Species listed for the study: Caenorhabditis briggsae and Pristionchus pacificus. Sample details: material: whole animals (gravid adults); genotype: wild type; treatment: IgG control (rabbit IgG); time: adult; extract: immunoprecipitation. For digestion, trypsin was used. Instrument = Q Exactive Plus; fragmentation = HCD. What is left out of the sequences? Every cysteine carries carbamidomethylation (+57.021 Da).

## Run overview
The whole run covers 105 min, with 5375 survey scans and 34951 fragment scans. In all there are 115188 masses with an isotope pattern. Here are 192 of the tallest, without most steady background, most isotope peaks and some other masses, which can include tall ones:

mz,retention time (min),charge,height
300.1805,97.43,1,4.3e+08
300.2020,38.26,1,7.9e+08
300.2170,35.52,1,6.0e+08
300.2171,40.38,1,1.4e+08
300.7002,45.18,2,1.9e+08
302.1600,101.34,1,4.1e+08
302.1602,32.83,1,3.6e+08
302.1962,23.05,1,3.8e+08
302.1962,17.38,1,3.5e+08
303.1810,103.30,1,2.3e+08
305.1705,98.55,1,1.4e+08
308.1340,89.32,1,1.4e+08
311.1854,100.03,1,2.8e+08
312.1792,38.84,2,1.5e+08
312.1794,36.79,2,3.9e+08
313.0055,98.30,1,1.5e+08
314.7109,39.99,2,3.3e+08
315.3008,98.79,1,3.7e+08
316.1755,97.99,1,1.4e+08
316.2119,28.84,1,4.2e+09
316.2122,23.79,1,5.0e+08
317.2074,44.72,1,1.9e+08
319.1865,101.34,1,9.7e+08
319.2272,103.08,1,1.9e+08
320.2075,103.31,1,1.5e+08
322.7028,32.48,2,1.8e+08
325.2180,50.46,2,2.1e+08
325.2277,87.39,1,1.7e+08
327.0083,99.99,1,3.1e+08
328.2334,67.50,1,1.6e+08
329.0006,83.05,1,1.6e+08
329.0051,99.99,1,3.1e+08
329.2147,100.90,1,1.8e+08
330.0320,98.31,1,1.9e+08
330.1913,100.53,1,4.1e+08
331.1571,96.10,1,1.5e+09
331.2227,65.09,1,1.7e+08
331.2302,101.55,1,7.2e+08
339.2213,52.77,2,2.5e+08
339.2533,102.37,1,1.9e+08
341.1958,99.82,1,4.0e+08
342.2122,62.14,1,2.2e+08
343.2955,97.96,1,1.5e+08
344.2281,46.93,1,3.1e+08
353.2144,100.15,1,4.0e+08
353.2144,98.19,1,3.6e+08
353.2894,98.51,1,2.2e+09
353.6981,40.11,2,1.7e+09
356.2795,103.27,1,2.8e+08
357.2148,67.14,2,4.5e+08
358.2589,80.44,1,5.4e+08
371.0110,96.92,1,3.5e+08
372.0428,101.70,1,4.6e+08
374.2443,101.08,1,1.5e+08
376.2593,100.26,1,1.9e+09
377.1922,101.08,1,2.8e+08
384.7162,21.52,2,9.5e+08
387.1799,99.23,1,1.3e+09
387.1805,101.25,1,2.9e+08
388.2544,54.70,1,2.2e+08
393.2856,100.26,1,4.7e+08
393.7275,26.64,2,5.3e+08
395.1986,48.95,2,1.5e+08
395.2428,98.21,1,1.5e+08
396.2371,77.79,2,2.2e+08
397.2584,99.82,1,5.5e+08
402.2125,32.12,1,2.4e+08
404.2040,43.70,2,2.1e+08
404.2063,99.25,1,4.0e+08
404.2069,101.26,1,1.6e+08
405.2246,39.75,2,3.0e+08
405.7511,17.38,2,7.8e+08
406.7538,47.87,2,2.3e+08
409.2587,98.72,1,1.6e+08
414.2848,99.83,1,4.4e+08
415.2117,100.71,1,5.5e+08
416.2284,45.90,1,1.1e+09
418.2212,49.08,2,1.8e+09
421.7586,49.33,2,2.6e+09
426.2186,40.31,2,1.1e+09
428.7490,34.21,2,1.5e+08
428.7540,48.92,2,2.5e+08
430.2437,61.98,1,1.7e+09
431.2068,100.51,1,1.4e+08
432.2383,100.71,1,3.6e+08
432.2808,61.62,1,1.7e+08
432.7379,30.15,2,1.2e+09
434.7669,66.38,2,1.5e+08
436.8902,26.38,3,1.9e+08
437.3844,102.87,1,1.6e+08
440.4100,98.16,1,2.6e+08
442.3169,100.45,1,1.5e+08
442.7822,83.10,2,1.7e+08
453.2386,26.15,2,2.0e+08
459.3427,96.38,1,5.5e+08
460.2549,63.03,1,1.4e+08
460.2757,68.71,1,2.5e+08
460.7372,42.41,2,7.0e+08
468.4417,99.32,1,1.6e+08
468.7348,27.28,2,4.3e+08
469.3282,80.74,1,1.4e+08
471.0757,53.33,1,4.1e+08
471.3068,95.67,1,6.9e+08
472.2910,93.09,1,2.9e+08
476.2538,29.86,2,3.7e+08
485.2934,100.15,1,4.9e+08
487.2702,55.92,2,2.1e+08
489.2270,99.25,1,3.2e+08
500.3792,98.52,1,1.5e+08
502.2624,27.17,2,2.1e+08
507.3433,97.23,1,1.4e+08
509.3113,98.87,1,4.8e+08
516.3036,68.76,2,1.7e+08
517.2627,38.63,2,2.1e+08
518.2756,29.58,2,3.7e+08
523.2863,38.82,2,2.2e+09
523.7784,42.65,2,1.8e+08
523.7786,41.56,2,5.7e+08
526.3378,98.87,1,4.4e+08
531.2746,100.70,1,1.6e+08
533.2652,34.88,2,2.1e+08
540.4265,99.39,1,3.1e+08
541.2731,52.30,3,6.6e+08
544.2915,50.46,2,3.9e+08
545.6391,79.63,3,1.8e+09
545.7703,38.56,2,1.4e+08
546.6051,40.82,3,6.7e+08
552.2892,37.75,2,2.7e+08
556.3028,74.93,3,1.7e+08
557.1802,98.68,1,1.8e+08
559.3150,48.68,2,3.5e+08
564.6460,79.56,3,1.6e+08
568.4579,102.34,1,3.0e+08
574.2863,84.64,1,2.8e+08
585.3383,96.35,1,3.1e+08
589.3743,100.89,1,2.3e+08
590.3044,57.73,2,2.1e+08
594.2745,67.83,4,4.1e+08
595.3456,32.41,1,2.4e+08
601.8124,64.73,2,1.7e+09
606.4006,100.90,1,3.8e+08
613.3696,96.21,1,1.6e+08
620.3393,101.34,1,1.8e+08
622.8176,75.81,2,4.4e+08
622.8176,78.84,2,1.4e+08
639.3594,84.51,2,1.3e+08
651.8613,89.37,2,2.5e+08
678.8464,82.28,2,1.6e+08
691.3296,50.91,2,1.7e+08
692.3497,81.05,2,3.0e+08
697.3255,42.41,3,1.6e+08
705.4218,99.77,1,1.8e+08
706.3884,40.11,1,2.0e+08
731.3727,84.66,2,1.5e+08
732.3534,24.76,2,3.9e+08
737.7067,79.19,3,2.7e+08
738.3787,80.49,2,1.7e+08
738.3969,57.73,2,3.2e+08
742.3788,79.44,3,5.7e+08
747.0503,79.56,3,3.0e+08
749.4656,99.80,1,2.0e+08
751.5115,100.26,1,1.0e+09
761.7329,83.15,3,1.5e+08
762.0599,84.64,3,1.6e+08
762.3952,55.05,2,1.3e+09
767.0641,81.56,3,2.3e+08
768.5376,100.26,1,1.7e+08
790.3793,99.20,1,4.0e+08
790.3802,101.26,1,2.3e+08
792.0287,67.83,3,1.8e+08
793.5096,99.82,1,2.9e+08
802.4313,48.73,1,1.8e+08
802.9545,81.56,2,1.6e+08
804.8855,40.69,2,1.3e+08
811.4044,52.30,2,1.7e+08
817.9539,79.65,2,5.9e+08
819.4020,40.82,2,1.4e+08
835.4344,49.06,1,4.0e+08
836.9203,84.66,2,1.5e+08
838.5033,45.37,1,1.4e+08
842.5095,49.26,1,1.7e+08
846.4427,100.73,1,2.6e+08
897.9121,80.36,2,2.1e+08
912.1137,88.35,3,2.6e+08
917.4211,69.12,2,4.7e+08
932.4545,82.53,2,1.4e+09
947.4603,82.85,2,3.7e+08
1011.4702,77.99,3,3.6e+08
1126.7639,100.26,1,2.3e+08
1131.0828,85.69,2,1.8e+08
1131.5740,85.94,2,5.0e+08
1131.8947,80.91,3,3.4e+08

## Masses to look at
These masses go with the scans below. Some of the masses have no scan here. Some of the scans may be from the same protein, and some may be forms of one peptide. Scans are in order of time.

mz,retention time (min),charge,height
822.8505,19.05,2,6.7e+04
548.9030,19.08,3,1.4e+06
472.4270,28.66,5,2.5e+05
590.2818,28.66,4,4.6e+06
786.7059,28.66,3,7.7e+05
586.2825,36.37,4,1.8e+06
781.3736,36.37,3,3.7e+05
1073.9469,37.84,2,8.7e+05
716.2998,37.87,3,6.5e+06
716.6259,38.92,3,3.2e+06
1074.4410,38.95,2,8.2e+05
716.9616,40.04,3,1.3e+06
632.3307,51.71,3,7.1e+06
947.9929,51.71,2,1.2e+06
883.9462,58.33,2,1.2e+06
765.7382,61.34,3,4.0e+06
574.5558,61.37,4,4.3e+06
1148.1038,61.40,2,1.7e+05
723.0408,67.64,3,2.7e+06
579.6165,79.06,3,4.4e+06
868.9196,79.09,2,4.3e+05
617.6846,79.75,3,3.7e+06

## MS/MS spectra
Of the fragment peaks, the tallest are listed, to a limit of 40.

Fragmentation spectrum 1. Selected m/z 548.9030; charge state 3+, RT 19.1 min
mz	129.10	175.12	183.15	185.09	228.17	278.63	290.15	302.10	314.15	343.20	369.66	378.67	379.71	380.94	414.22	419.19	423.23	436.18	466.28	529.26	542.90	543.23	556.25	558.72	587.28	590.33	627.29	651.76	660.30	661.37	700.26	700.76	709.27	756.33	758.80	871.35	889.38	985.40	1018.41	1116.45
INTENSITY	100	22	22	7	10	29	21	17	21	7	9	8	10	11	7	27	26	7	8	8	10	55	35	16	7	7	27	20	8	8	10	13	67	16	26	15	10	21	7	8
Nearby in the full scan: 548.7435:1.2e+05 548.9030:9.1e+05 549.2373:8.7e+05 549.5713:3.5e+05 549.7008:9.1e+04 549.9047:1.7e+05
Possible sequences:
  KVDGEMNDEAHEDR (very high, 99%)
From: Basement membrane-specific heparan sulfate proteoglycan core protein (WBGene00099475, A0A8R1YA67, Pristionchus pacificus)
Explained peaks: y1+ at 175.12 | y2+ at 290.15 | y3+ at 419.19 | y4+ at 556.25 | y4++ at 278.63 | y5+ at 627.29 | y5++ at 314.15 | y6+ at 756.33 | y6++ at 378.67 | y7+ at 871.35 | y7++ at 436.18 | y8+ at 985.40 | y9++ at 558.72 | y11++ at 651.76 | y12++ at 709.27 | y13++ at 758.80 | b2+ at 228.17 | b3+ at 343.20 | b5+ at 529.26 | b6+ at 660.30 | b8+ at 889.38 | b9+ at 1018.41 | y6-H2O++ at 369.66 | y12-H2O++ at 700.26 | y12-NH3++ at 700.76 | precursor-H2O+++ at 542.90 | precursor-NH3+++ at 543.23 | int. DGE at 302.10

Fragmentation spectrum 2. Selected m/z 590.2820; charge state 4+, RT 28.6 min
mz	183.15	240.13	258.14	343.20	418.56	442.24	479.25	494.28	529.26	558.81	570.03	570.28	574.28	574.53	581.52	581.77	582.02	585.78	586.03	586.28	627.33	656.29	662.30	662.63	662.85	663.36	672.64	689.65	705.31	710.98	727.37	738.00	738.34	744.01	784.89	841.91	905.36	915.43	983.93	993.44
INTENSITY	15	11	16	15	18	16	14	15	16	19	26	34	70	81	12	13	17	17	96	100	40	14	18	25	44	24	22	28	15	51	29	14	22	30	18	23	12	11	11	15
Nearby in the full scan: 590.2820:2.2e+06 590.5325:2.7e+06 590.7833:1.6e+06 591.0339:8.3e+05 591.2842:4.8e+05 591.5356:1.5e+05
Relative to scan 1, this peptide measures about 713.41 Da heavier. The peaks in common include scan 1's b3+ and b5+. Moved by the same mass, divided by the ion's charge: scan 1's y9++ to 915.43 (y16++ here).
Possible sequences:
  KVDGEM(ox)NDEAHEDRGVVSVQK (very high, 99%)
From: Basement membrane-specific heparan sulfate proteoglycan core protein (WBGene00099475, A0A8R1YA67, Pristionchus pacificus)
Explained peaks: y9++ at 494.28 | y10++ at 558.81 | y11++ at 627.33 | y11+++ at 418.56 | y12++ at 662.85 | y12+++ at 442.24 | y13++ at 727.37 | y14++ at 784.89 | y15++ at 841.91 | y16++ at 915.43 | y18+++ at 672.64 | y19+++ at 710.98 | y20+++ at 744.01 | b3+ at 343.20 | b5+ at 529.26 | b8+ at 905.36 | b18+++ at 662.30 | b20+++ at 738.00 | y2-NH3+ at 258.14 | b18-H2O++ at 983.93 | precursor-CH4SO++++ at 574.28 | precursor-H2O++++ at 585.78 | precursor-NH3++++ at 586.03 | precursor-CH4SO++++ 13C at 574.53 | precursor-NH3++++ 13C at 586.28 | b18+++ 13C at 662.63 | b20+++ 13C at 738.34

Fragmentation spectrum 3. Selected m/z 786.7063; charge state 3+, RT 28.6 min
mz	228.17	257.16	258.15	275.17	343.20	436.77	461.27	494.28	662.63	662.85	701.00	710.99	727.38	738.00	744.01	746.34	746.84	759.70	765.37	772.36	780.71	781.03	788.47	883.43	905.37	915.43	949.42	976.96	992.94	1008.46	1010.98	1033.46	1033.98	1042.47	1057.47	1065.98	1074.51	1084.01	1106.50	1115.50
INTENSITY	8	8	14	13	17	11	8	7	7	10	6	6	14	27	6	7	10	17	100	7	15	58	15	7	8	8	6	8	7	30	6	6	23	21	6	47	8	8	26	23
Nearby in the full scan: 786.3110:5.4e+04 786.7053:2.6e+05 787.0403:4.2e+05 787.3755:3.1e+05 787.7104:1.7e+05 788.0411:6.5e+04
Same neutral mass as scan 2, at another charge and at about the same time. Recurring here: that scan's b3+, b8+, y9++, y12++, y13++, y16++, y19+++ and y20+++.
Possible sequences:
  KVDGEM(ox)NDEAHEDRGVVSVQK (very high, 99%)
From: Basement membrane-specific heparan sulfate proteoglycan core protein (WBGene00099475, A0A8R1YA67, Pristionchus pacificus)
Explained peaks: y2+ at 275.17 | y4+ at 461.27 | y8++ at 436.77 | y9++ at 494.28 | y12++ at 662.85 | y13++ at 727.38 | y16++ at 915.43 | y18++ at 1008.46 | y19++ at 1065.98 | y19+++ at 710.99 | y20++ at 1115.50 | y20+++ at 744.01 | b2+ at 228.17 | b3+ at 343.20 | b8+ at 905.37 | b17++ at 949.42 | b18++ at 992.94 | b19++ at 1042.47 | b20++ at 1106.50 | y2-H2O+ at 257.16 | y2-NH3+ at 258.15 | y16-CH4SO++ at 883.43 | y19-CH4SO++ at 1033.98 | b19-H2O++ at 1033.46 | precursor-CH4SO+++ at 765.37 | precursor-H2O+++ at 780.71 | precursor-NH3+++ at 781.03

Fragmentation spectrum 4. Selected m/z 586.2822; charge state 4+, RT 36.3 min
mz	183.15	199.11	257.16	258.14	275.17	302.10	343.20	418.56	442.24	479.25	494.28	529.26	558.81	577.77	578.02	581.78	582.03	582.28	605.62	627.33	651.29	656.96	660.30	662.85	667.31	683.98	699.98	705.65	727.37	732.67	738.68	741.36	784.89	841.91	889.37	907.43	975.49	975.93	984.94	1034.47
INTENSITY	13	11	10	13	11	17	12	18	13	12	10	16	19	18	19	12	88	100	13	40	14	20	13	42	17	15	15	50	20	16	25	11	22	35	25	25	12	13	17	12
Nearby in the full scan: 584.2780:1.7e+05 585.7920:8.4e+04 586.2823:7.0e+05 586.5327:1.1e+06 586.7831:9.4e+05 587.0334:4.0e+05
Against scan 3, the neutral mass is about 16.00 Da lighter. Shared peaks include scan 3's b3+, y2+, y9++, y12++ and y13++. Shifted by that mass, divided by the ion's charge: that scan's b8+ to 889.37, b18++ to 984.94, b19++ to 1034.47, y16++ to 907.43, y19+++ to 705.65.
Possible sequences:
  KVDGEMNDEAHEDRGVVSVQK (very high, 99%)
From: Basement membrane-specific heparan sulfate proteoglycan core protein (WBGene00099475, A0A8R1YA67, Pristionchus pacificus)
Explained peaks: y2+ at 275.17 | y9++ at 494.28 | y10++ at 558.81 | y11++ at 627.33 | y11+++ at 418.56 | y12++ at 662.85 | y12+++ at 442.24 | y13++ at 727.37 | y14++ at 784.89 | y15++ at 841.91 | y16++ at 907.43 | y18+++ at 667.31 | y19+++ at 705.65 | y20+++ at 738.68 | b3+ at 343.20 | b5+ at 529.26 | b6+ at 660.30 | b8+ at 889.37 | b18++ at 984.94 | b18+++ at 656.96 | b19++ at 1034.47 | b20+++ at 732.67 | y2-H2O+ at 257.16 | y2-NH3+ at 258.14 | b18-H2O++ at 975.93 | precursor-H2O++++ at 581.78 | precursor-NH3++++ at 582.03 | int. DGE at 302.10 | precursor-NH3++++ 13C at 582.28

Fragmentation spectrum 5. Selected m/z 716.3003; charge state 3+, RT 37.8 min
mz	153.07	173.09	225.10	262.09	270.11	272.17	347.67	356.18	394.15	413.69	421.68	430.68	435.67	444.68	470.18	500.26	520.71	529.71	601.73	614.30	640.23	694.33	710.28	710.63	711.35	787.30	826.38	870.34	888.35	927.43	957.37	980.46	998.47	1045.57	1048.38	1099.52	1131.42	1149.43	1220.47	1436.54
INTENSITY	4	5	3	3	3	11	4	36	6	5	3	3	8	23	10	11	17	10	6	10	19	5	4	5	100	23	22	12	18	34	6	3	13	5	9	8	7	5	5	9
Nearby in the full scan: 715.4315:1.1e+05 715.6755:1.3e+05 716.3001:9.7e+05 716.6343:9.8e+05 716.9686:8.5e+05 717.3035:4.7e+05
Possible sequences:
  HSDQGDFTCTATDPNGGNPR (very high, 99%)
From: Basement membrane-specific heparan sulfate proteoglycan core protein (WBGene00099475, A0A8R1YA67, Pristionchus pacificus)
Explained peaks: y2+ at 272.17 | y5+ at 500.26 | y6+ at 614.30 | y7+ at 711.35 | y7++ at 356.18 | y8+ at 826.38 | y8++ at 413.69 | y9+ at 927.43 | y10+ at 998.47 | y11+ at 1099.52 | b2+ at 225.10 | b6+ at 640.23 | b7+ at 787.30 | b7++ at 394.15 | b8+ at 888.35 | b8++ at 444.68 | b9+ at 1048.38 | b10+ at 1149.43 | b11+ at 1220.47 | b13+ at 1436.54 | y7-NH3+ at 694.33 | y7-NH3++ at 347.67 | y10-H2O+ at 980.46 | b8-H2O+ at 870.34 | b8-H2O++ at 435.67 | b10-H2O+ at 1131.42 | b11-H2O++ at 601.73 | int. TA at 173.09 | int. TC at 262.09

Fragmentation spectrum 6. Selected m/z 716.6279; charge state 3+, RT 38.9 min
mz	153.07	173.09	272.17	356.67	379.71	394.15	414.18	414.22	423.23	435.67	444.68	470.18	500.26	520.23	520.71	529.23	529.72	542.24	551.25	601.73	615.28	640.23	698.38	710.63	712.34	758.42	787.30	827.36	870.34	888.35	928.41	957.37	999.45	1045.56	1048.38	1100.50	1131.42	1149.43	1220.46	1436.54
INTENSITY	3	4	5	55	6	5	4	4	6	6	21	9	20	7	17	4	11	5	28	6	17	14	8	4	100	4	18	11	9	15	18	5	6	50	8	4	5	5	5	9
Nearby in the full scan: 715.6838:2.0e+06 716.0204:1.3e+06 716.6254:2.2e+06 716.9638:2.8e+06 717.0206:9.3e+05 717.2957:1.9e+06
Relative to scan 5, the neutral mass is about 0.98 Da heavier. Recurring here: scan 5's b8+, b8++, b9+, b10+, b11+, b13+, y2+ and y5+. Moved by the same mass, divided by the ion's charge: scan 5's y6+ to 615.28, y7+ to 712.34, y7++ to 356.67, y8+ to 827.36, y8++ to 414.18.
Possible sequences:
  HSDQGDFTCTATDPN(deam)GGNPR (very high, 99%)
From: Basement membrane-specific heparan sulfate proteoglycan core protein (WBGene00099475, A0A8R1YA67, Pristionchus pacificus)
Explained peaks: y2+ at 272.17 | y5+ at 500.26 | y6+ at 615.28 | y7+ at 712.34 | y7++ at 356.67 | y8+ at 827.36 | y8++ at 414.18 | y9+ at 928.41 | y10+ at 999.45 | y11+ at 1100.50 | b6+ at 640.23 | b7+ at 787.30 | b7++ at 394.15 | b8+ at 888.35 | b8++ at 444.68 | b9+ at 1048.38 | b10+ at 1149.43 | b11+ at 1220.46 | b13+ at 1436.54 | y11-NH3++ at 542.24 | b8-H2O+ at 870.34 | b8-H2O++ at 435.67 | b10-H2O+ at 1131.42 | b11-H2O++ at 601.73 | precursor-H2O+++ at 710.63 | int. TA at 173.09

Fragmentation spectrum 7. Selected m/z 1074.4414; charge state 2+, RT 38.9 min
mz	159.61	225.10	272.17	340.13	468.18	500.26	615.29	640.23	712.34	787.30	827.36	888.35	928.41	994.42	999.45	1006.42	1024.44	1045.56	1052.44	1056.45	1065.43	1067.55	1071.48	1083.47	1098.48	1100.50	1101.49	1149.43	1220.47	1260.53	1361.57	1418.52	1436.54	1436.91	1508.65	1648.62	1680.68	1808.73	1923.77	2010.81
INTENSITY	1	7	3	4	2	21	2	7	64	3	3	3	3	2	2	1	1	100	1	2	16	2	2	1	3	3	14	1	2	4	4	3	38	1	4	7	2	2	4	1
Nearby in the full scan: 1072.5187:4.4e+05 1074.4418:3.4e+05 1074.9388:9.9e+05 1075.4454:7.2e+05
The same neutral mass as scan 6, at another charge and at about the same time. Recurring here: that scan's y2+, y5+, y6+, y7+, y8+, y9+, y10+ and y11+.
Possible sequences:
  HSDQGDFTCTATDPN(deam)GGNPR (very high, 99%)
From: Basement membrane-specific heparan sulfate proteoglycan core protein (WBGene00099475, A0A8R1YA67, Pristionchus pacificus)
Explained peaks: y2+ at 272.17 | y5+ at 500.26 | y6+ at 615.29 | y7+ at 712.34 | y8+ at 827.36 | y9+ at 928.41 | y10+ at 999.45 | y11+ at 1100.50 | y12+ at 1260.53 | y13+ at 1361.57 | y14+ at 1508.65 | y16+ at 1680.68 | y18+ at 1923.77 | y19+ at 2010.81 | b2+ at 225.10 | b3+ at 340.13 | b4+ at 468.18 | b6+ at 640.23 | b7+ at 787.30 | b8+ at 888.35 | b10+ at 1149.43 | b11+ at 1220.47 | b13+ at 1436.54 | b15+ at 1648.62 | y11-NH3+ at 1083.47 | b13-H2O+ at 1418.52 | precursor-H2O++ at 1065.43

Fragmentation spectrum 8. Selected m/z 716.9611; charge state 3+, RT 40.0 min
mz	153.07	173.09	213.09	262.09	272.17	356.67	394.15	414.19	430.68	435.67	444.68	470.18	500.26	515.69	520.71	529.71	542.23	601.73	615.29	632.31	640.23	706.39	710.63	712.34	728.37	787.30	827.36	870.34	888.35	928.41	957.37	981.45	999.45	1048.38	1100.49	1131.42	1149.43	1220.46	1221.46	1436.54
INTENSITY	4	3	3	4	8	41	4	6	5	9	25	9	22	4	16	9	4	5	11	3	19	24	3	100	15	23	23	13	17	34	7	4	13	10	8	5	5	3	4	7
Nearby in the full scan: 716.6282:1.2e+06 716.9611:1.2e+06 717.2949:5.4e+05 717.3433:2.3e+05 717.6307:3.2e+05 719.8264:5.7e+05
Possible sequences:
  HSDQGDFTCTATDPN(deam)GGNPR at M+1 (high, 90%)
From: Basement membrane-specific heparan sulfate proteoglycan core protein (WBGene00099475, A0A8R1YA67, Pristionchus pacificus)
Explained peaks: y2+ at 272.17 | y5+ at 500.26 | y6+ at 615.29 | y7+ at 712.34 | y7++ at 356.67 | y8+ at 827.36 | y8++ at 414.19 | y9+ at 928.41 | y10+ at 999.45 | y11+ at 1100.49 | b6+ at 640.23 | b7+ at 787.30 | b7++ at 394.15 | b8+ at 888.35 | b8++ at 444.68 | b9+ at 1048.38 | b10+ at 1149.43 | b11+ at 1220.46 | b13+ at 1436.54 | y10-H2O+ at 981.45 | b8-H2O+ at 870.34 | b8-H2O++ at 435.67 | b9-H2O++ at 515.69 | b10-H2O+ at 1131.42 | b11-H2O++ at 601.73 | precursor-H2O+++ at 710.63 | int. TA at 173.09 | int. DP at 213.09 | int. TC at 262.09 | b11+ 13C at 1221.46

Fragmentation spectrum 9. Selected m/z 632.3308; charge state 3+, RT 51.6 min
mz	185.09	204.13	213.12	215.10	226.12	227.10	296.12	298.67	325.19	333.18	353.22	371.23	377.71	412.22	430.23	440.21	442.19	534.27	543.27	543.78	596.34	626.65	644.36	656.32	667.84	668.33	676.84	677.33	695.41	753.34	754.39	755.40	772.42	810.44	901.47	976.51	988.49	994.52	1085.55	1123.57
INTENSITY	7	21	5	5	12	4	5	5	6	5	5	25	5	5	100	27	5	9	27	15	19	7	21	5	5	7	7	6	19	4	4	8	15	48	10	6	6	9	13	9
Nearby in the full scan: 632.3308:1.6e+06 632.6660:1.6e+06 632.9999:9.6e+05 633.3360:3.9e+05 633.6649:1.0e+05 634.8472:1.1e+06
Possible sequences:
  KIEPQVDPSEQTIPEGK (very high, 99%)
From: Basement membrane-specific heparan sulfate proteoglycan core protein (WBGene00099475, A0A8R1YA67, Pristionchus pacificus)
Explained peaks: y2+ at 204.13 | y3+ at 333.18 | y4+ at 430.23 | y6+ at 644.36 | y7+ at 772.42 | y8+ at 901.47 | y9+ at 988.49 | y10+ at 1085.55 | b3+ at 371.23 | b5+ at 596.34 | b5++ at 298.67 | b6+ at 695.41 | b7+ at 810.44 | b9+ at 994.52 | b10+ at 1123.57 | b12++ at 676.84 | y4-H2O+ at 412.22 | y7-NH3+ at 755.40 | y7-H2O++ at 377.71 | y10-H2O++ at 534.27 | b3-H2O+ at 353.22 | b9-H2O+ at 976.51 | b12-H2O++ at 667.84 | b12-NH3++ at 668.33 | precursor-NH3+++ at 626.65 | int. PS at 185.09 | int. VD at 215.10 | int. PQ at 226.12 | int. EP at 227.10 | int. PQV at 325.19 | int. PQVD at 440.21 | int. PSEQTI at 656.32

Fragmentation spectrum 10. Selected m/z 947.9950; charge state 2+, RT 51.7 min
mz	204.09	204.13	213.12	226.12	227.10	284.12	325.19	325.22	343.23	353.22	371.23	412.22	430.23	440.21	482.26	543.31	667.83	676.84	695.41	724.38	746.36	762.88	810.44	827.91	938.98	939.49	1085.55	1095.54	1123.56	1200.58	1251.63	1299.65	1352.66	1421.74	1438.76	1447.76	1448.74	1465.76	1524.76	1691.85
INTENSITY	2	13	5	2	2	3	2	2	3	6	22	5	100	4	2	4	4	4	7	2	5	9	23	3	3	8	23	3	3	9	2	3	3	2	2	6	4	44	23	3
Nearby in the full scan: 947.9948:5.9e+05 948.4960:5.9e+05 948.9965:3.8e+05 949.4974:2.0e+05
The same neutral mass as scan 9, at another charge and at about the same time. Shared peaks include scan 9's b3+, b6+, b7+, b10+, b12++, y2+, y4+ and y10+.
Possible sequences:
  KIEPQVDPSEQTIPEGK (very high, 99%)
From: Basement membrane-specific heparan sulfate proteoglycan core protein (WBGene00099475, A0A8R1YA67, Pristionchus pacificus)
Explained peaks: y2+ at 204.13 | y4+ at 430.23 | y5+ at 543.31 | y10+ at 1085.55 | y11+ at 1200.58 | y12+ at 1299.65 | y14+ at 1524.76 | y14++ at 762.88 | b3+ at 371.23 | b6+ at 695.41 | b7+ at 810.44 | b10+ at 1123.56 | b12+ at 1352.66 | b12++ at 676.84 | b13+ at 1465.76 | b15+ at 1691.85 | y4-H2O+ at 412.22 | b3-H2O+ at 353.22 | b12-H2O++ at 667.83 | b13-NH3+ at 1448.74 | b13-H2O++ at 724.38 | a3+ at 343.23 | precursor-H2O++ at 938.98 | int. PQ at 226.12 | int. EP at 227.10 | int. PEG at 284.12 | int. PQV at 325.19 | int. PQVD at 440.21

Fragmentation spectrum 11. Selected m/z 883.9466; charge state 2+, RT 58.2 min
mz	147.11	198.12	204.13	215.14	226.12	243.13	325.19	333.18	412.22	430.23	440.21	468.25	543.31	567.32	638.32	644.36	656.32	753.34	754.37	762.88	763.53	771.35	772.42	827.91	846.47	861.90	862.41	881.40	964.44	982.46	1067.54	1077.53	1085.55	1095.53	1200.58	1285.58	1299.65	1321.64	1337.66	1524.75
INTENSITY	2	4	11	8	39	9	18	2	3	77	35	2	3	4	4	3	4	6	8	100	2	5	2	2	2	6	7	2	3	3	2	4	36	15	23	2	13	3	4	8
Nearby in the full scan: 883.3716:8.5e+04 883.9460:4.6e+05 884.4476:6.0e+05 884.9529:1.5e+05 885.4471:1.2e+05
Relative to scan 9, the neutral mass is about 128.09 Da lighter. Shared peaks include scan 9's y2+, y3+, y4+, y6+, y7+ and y10+. Shifted by that mass: scan 9's b3+ to 243.13 (b2+ here), b5+ to 468.25 (b4+ here), b6+ to 567.32 (b5+ here).
Possible sequences:
  IEPQVDPSEQTIPEGK (very high, 99%)
From: Basement membrane-specific heparan sulfate proteoglycan core protein (WBGene00099475, A0A8R1YA67, Pristionchus pacificus)
Explained peaks: y1+ at 147.11 | y2+ at 204.13 | y3+ at 333.18 | y4+ at 430.23 | y5+ at 543.31 | y6+ at 644.36 | y7+ at 772.42 | y10+ at 1085.55 | y11+ at 1200.58 | y12+ at 1299.65 | y14+ at 1524.75 | y14++ at 762.88 | b2+ at 243.13 | b4+ at 468.25 | b5+ at 567.32 | b12+ at 1337.66 | y4-H2O+ at 412.22 | y10-H2O+ at 1067.54 | y14-NH3++ at 754.37 | a2+ at 215.14 | int. PQ-CO at 198.12 | int. PQ at 226.12 | int. PQV at 325.19 | int. PQVD at 440.21 | int. PSEQTI at 656.32

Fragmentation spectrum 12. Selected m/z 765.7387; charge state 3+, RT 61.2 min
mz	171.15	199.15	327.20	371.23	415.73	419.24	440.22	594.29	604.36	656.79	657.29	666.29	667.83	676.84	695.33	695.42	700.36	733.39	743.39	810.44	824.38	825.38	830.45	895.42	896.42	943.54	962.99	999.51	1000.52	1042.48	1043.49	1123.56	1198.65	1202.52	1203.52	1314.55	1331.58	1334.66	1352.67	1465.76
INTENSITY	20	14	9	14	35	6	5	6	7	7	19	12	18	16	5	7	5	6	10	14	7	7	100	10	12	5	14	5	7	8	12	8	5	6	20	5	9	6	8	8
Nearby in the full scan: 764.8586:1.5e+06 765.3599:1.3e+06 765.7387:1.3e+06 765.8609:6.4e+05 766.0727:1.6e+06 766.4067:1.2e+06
Compared with scan 10, the neutral mass is about 400.22 Da heavier. The peaks in common include that scan's b3+, b6+, b7+, b10+, b12+, b12++ and b13+. Moved by the same mass, divided by the ion's charge: scan 10's y2+ to 604.36 (y5+ here), y4+ to 830.45 (y7+ here), y5+ to 943.54 (y8+ here), y14++ to 962.99 (y17++ here).
Possible sequences:
  KIEPQVDPSEQTIPEGKPFR (high, 90%)
From: Basement membrane-specific heparan sulfate proteoglycan core protein (WBGene00099475, A0A8R1YA67, Pristionchus pacificus)
Explained peaks: y3+ at 419.24 | y5+ at 604.36 | y7+ at 830.45 | y7++ at 415.73 | y8+ at 943.54 | y13++ at 743.39 | y17++ at 962.99 | b3+ at 371.23 | b6+ at 695.42 | b7+ at 810.44 | b10+ at 1123.56 | b12+ at 1352.67 | b12++ at 676.84 | b13+ at 1465.76 | b12-H2O+ at 1334.66 | b12-H2O++ at 667.83 | int. PQVD at 440.22

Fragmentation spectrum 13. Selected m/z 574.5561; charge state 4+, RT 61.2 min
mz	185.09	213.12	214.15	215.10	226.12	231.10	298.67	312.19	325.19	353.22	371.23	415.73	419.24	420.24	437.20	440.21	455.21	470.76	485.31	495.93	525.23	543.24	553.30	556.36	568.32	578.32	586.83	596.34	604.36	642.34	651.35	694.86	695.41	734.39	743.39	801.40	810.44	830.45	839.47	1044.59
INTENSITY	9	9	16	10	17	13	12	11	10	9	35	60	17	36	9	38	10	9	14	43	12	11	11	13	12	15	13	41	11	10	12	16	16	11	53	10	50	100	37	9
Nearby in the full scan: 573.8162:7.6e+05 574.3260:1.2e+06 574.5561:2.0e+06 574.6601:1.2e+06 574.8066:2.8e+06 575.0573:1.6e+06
Same neutral mass as scan 12, at another charge and at about the same time. The peaks in common include scan 12's b3+, b6+, b7+, y3+, y5+, y7+, y7++ and y13++.
Possible sequences:
  KIEPQVDPSEQTIPEGKPFR (very high, 99%)
From: Basement membrane-specific heparan sulfate proteoglycan core protein (WBGene00099475, A0A8R1YA67, Pristionchus pacificus)
Explained peaks: y3+ at 419.24 | y5+ at 604.36 | y7+ at 830.45 | y7++ at 415.73 | y9+ at 1044.59 | y10++ at 586.83 | y11++ at 651.35 | y12++ at 694.86 | y13++ at 743.39 | y13+++ at 495.93 | b3+ at 371.23 | b5+ at 596.34 | b5++ at 298.67 | b6+ at 695.41 | b7+ at 810.44 | y10-NH3++ at 578.32 | y13-H2O++ at 734.39 | b3-H2O+ at 353.22 | int. PS at 185.09 | int. VD at 215.10 | int. PQ at 226.12 | int. TIP at 312.19 | int. PQV at 325.19 | int. PQVD at 440.21 | int. PSEQT at 543.24

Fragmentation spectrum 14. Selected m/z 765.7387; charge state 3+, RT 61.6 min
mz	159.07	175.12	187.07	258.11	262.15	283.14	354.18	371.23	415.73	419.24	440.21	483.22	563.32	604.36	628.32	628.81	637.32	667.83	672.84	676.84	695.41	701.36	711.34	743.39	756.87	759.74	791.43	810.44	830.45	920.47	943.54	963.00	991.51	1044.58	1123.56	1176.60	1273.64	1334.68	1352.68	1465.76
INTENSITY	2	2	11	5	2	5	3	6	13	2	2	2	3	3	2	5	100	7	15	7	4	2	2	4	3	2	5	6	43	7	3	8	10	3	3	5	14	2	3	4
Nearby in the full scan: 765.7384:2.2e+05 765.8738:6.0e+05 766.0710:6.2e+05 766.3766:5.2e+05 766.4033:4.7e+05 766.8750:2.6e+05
Same precursor as scan 12 and at about the same time. The peaks in common include that scan's b13+, y3+, y5+, y7+, y7++, y8+, y13++ and y17++.
Possible sequences:
  KIEPQVDPSEQTIPEGKPFR (very high, 99%)
From: Basement membrane-specific heparan sulfate proteoglycan core protein (WBGene00099475, A0A8R1YA67, Pristionchus pacificus)
Explained peaks: y1+ at 175.12 | y3+ at 419.24 | y5+ at 604.36 | y7+ at 830.45 | y7++ at 415.73 | y8+ at 943.54 | y9+ at 1044.58 | y13++ at 743.39 | y17++ at 963.00 | b3+ at 371.23 | b6+ at 695.41 | b7+ at 810.44 | b10+ at 1123.56 | b12+ at 1352.68 | b12++ at 676.84 | b13+ at 1465.76 | b12-H2O+ at 1334.68 | b12-H2O++ at 667.83 | precursor-H2O+++ at 759.74 | int. PQVD at 440.21

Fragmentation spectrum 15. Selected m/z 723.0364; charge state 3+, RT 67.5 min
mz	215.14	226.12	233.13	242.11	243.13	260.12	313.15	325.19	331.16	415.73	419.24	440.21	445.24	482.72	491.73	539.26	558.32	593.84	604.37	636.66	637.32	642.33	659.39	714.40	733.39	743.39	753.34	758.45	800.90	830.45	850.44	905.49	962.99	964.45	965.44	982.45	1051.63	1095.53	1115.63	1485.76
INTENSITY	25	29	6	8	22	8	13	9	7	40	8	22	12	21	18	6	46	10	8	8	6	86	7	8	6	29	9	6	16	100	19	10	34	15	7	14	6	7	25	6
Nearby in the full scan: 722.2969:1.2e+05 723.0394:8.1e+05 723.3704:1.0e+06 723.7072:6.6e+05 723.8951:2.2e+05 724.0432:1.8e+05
Relative to scan 12, this peptide measures about 128.11 Da lighter. Recurring here: scan 12's y3+, y7+, y7++, y13++ and y17++.
Possible sequences:
  IEPQVDPSEQTIPEGKPFR (high, 90%)
From: Basement membrane-specific heparan sulfate proteoglycan core protein (WBGene00099475, A0A8R1YA67, Pristionchus pacificus)
Explained peaks: y3+ at 419.24 | y6+ at 733.39 | y7+ at 830.45 | y7++ at 415.73 | y13+ at 1485.76 | y13++ at 743.39 | y14++ at 800.90 | y15++ at 850.44 | y17++ at 962.99 | y17+++ at 642.33 | b2+ at 243.13 | a2+ at 215.14 | int. PQ at 226.12 | int. PQV at 325.19 | int. PQVD at 440.21

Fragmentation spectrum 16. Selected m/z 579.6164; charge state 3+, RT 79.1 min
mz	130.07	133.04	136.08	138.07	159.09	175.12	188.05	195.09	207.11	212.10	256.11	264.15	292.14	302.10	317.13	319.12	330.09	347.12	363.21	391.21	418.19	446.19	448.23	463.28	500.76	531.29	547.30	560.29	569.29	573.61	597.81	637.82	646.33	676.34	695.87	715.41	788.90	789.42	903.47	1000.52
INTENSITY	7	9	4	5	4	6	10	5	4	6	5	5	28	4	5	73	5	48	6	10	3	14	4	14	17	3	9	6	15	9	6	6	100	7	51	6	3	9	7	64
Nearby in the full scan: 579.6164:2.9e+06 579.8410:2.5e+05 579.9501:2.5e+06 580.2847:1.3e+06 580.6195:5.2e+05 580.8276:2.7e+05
Possible sequences:
  CWVPGHPNLEVSWR (very high, 99%)
From: Basement membrane-specific heparan sulfate proteoglycan core protein (WBGene00099475, A0A8R1YA67, Pristionchus pacificus)
Explained peaks: y1+ at 175.12 | y3+ at 448.23 | y4+ at 547.30 | y5+ at 676.34 | y6+ at 789.42 | y7+ at 903.47 | y8+ at 1000.52 | y8++ at 500.76 | y9++ at 569.29 | y10++ at 597.81 | y11++ at 646.33 | y12++ at 695.87 | y13++ at 788.90 | b2+ at 347.12 | b3+ at 446.19 | y9-H2O++ at 560.29 | y11-NH3++ at 637.82 | a1+ at 133.04 | a2+ at 319.12 | a3+ at 418.19 | precursor-H2O+++ at 573.61 | int. GH at 195.09 | int. PN at 212.10 | int. PGH at 292.14 | int. VPGH at 391.21 | imm. W at 159.09

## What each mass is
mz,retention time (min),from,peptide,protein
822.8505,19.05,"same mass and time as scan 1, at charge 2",KVDGEMNDEAHEDR,Basement membrane-specific heparan sulfate proteoglycan core protein (A0A8R1YA67)
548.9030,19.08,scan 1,KVDGEMNDEAHEDR,Basement membrane-specific heparan sulfate proteoglycan core protein (A0A8R1YA67)
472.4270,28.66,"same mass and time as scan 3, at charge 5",KVDGEM(ox)NDEAHEDRGVVSVQK,Basement membrane-specific heparan sulfate proteoglycan core protein (A0A8R1YA67)
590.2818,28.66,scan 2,KVDGEM(ox)NDEAHEDRGVVSVQK,Basement membrane-specific heparan sulfate proteoglycan core protein (A0A8R1YA67)
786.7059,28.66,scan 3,KVDGEM(ox)NDEAHEDRGVVSVQK,Basement membrane-specific heparan sulfate proteoglycan core protein (A0A8R1YA67)
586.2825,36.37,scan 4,KVDGEMNDEAHEDRGVVSVQK,Basement membrane-specific heparan sulfate proteoglycan core protein (A0A8R1YA67)
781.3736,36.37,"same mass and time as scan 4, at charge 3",KVDGEMNDEAHEDRGVVSVQK,Basement membrane-specific heparan sulfate proteoglycan core protein (A0A8R1YA67)
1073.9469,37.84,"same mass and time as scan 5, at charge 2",HSDQGDFTCTATDPNGGNPR,Basement membrane-specific heparan sulfate proteoglycan core protein (A0A8R1YA67)
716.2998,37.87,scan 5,HSDQGDFTCTATDPNGGNPR,Basement membrane-specific heparan sulfate proteoglycan core protein (A0A8R1YA67)
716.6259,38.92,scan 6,HSDQGDFTCTATDPN(deam)GGNPR,Basement membrane-specific heparan sulfate proteoglycan core protein (A0A8R1YA67)
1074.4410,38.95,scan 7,HSDQGDFTCTATDPN(deam)GGNPR,Basement membrane-specific heparan sulfate proteoglycan core protein (A0A8R1YA67)
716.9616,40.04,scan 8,HSDQGDFTCTATDPN(deam)GGNPR at M+1,Basement membrane-specific heparan sulfate proteoglycan core protein (A0A8R1YA67)
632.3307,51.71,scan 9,KIEPQVDPSEQTIPEGK,Basement membrane-specific heparan sulfate proteoglycan core protein (A0A8R1YA67)
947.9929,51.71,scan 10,KIEPQVDPSEQTIPEGK,Basement membrane-specific heparan sulfate proteoglycan core protein (A0A8R1YA67)
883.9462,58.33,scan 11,IEPQVDPSEQTIPEGK,Basement membrane-specific heparan sulfate proteoglycan core protein (A0A8R1YA67)
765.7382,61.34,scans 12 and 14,KIEPQVDPSEQTIPEGKPFR,Basement membrane-specific heparan sulfate proteoglycan core protein (A0A8R1YA67)
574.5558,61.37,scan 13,KIEPQVDPSEQTIPEGKPFR,Basement membrane-specific heparan sulfate proteoglycan core protein (A0A8R1YA67)
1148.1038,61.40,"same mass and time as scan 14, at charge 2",KIEPQVDPSEQTIPEGKPFR,Basement membrane-specific heparan sulfate proteoglycan core protein (A0A8R1YA67)
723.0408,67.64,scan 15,IEPQVDPSEQTIPEGKPFR,Basement membrane-specific heparan sulfate proteoglycan core protein (A0A8R1YA67)
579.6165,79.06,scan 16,CWVPGHPNLEVSWR,Basement membrane-specific heparan sulfate proteoglycan core protein (A0A8R1YA67)
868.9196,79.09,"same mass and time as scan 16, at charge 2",CWVPGHPNLEVSWR,Basement membrane-specific heparan sulfate proteoglycan core protein (A0A8R1YA67)
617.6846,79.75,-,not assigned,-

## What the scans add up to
- Scans 1, 2, 3, 4, 5, 6, 7, 8, 9, 10, 11, 12, 13, 14, 15 and 16: 8 peptides of Basement membrane-specific heparan sulfate proteoglycan core protein (WBGene00099475, A0A8R1YA67, Pristionchus pacificus). These scans cover residues 2405-2424, 2439-2458 and 2461-2495 of its 4748 residues.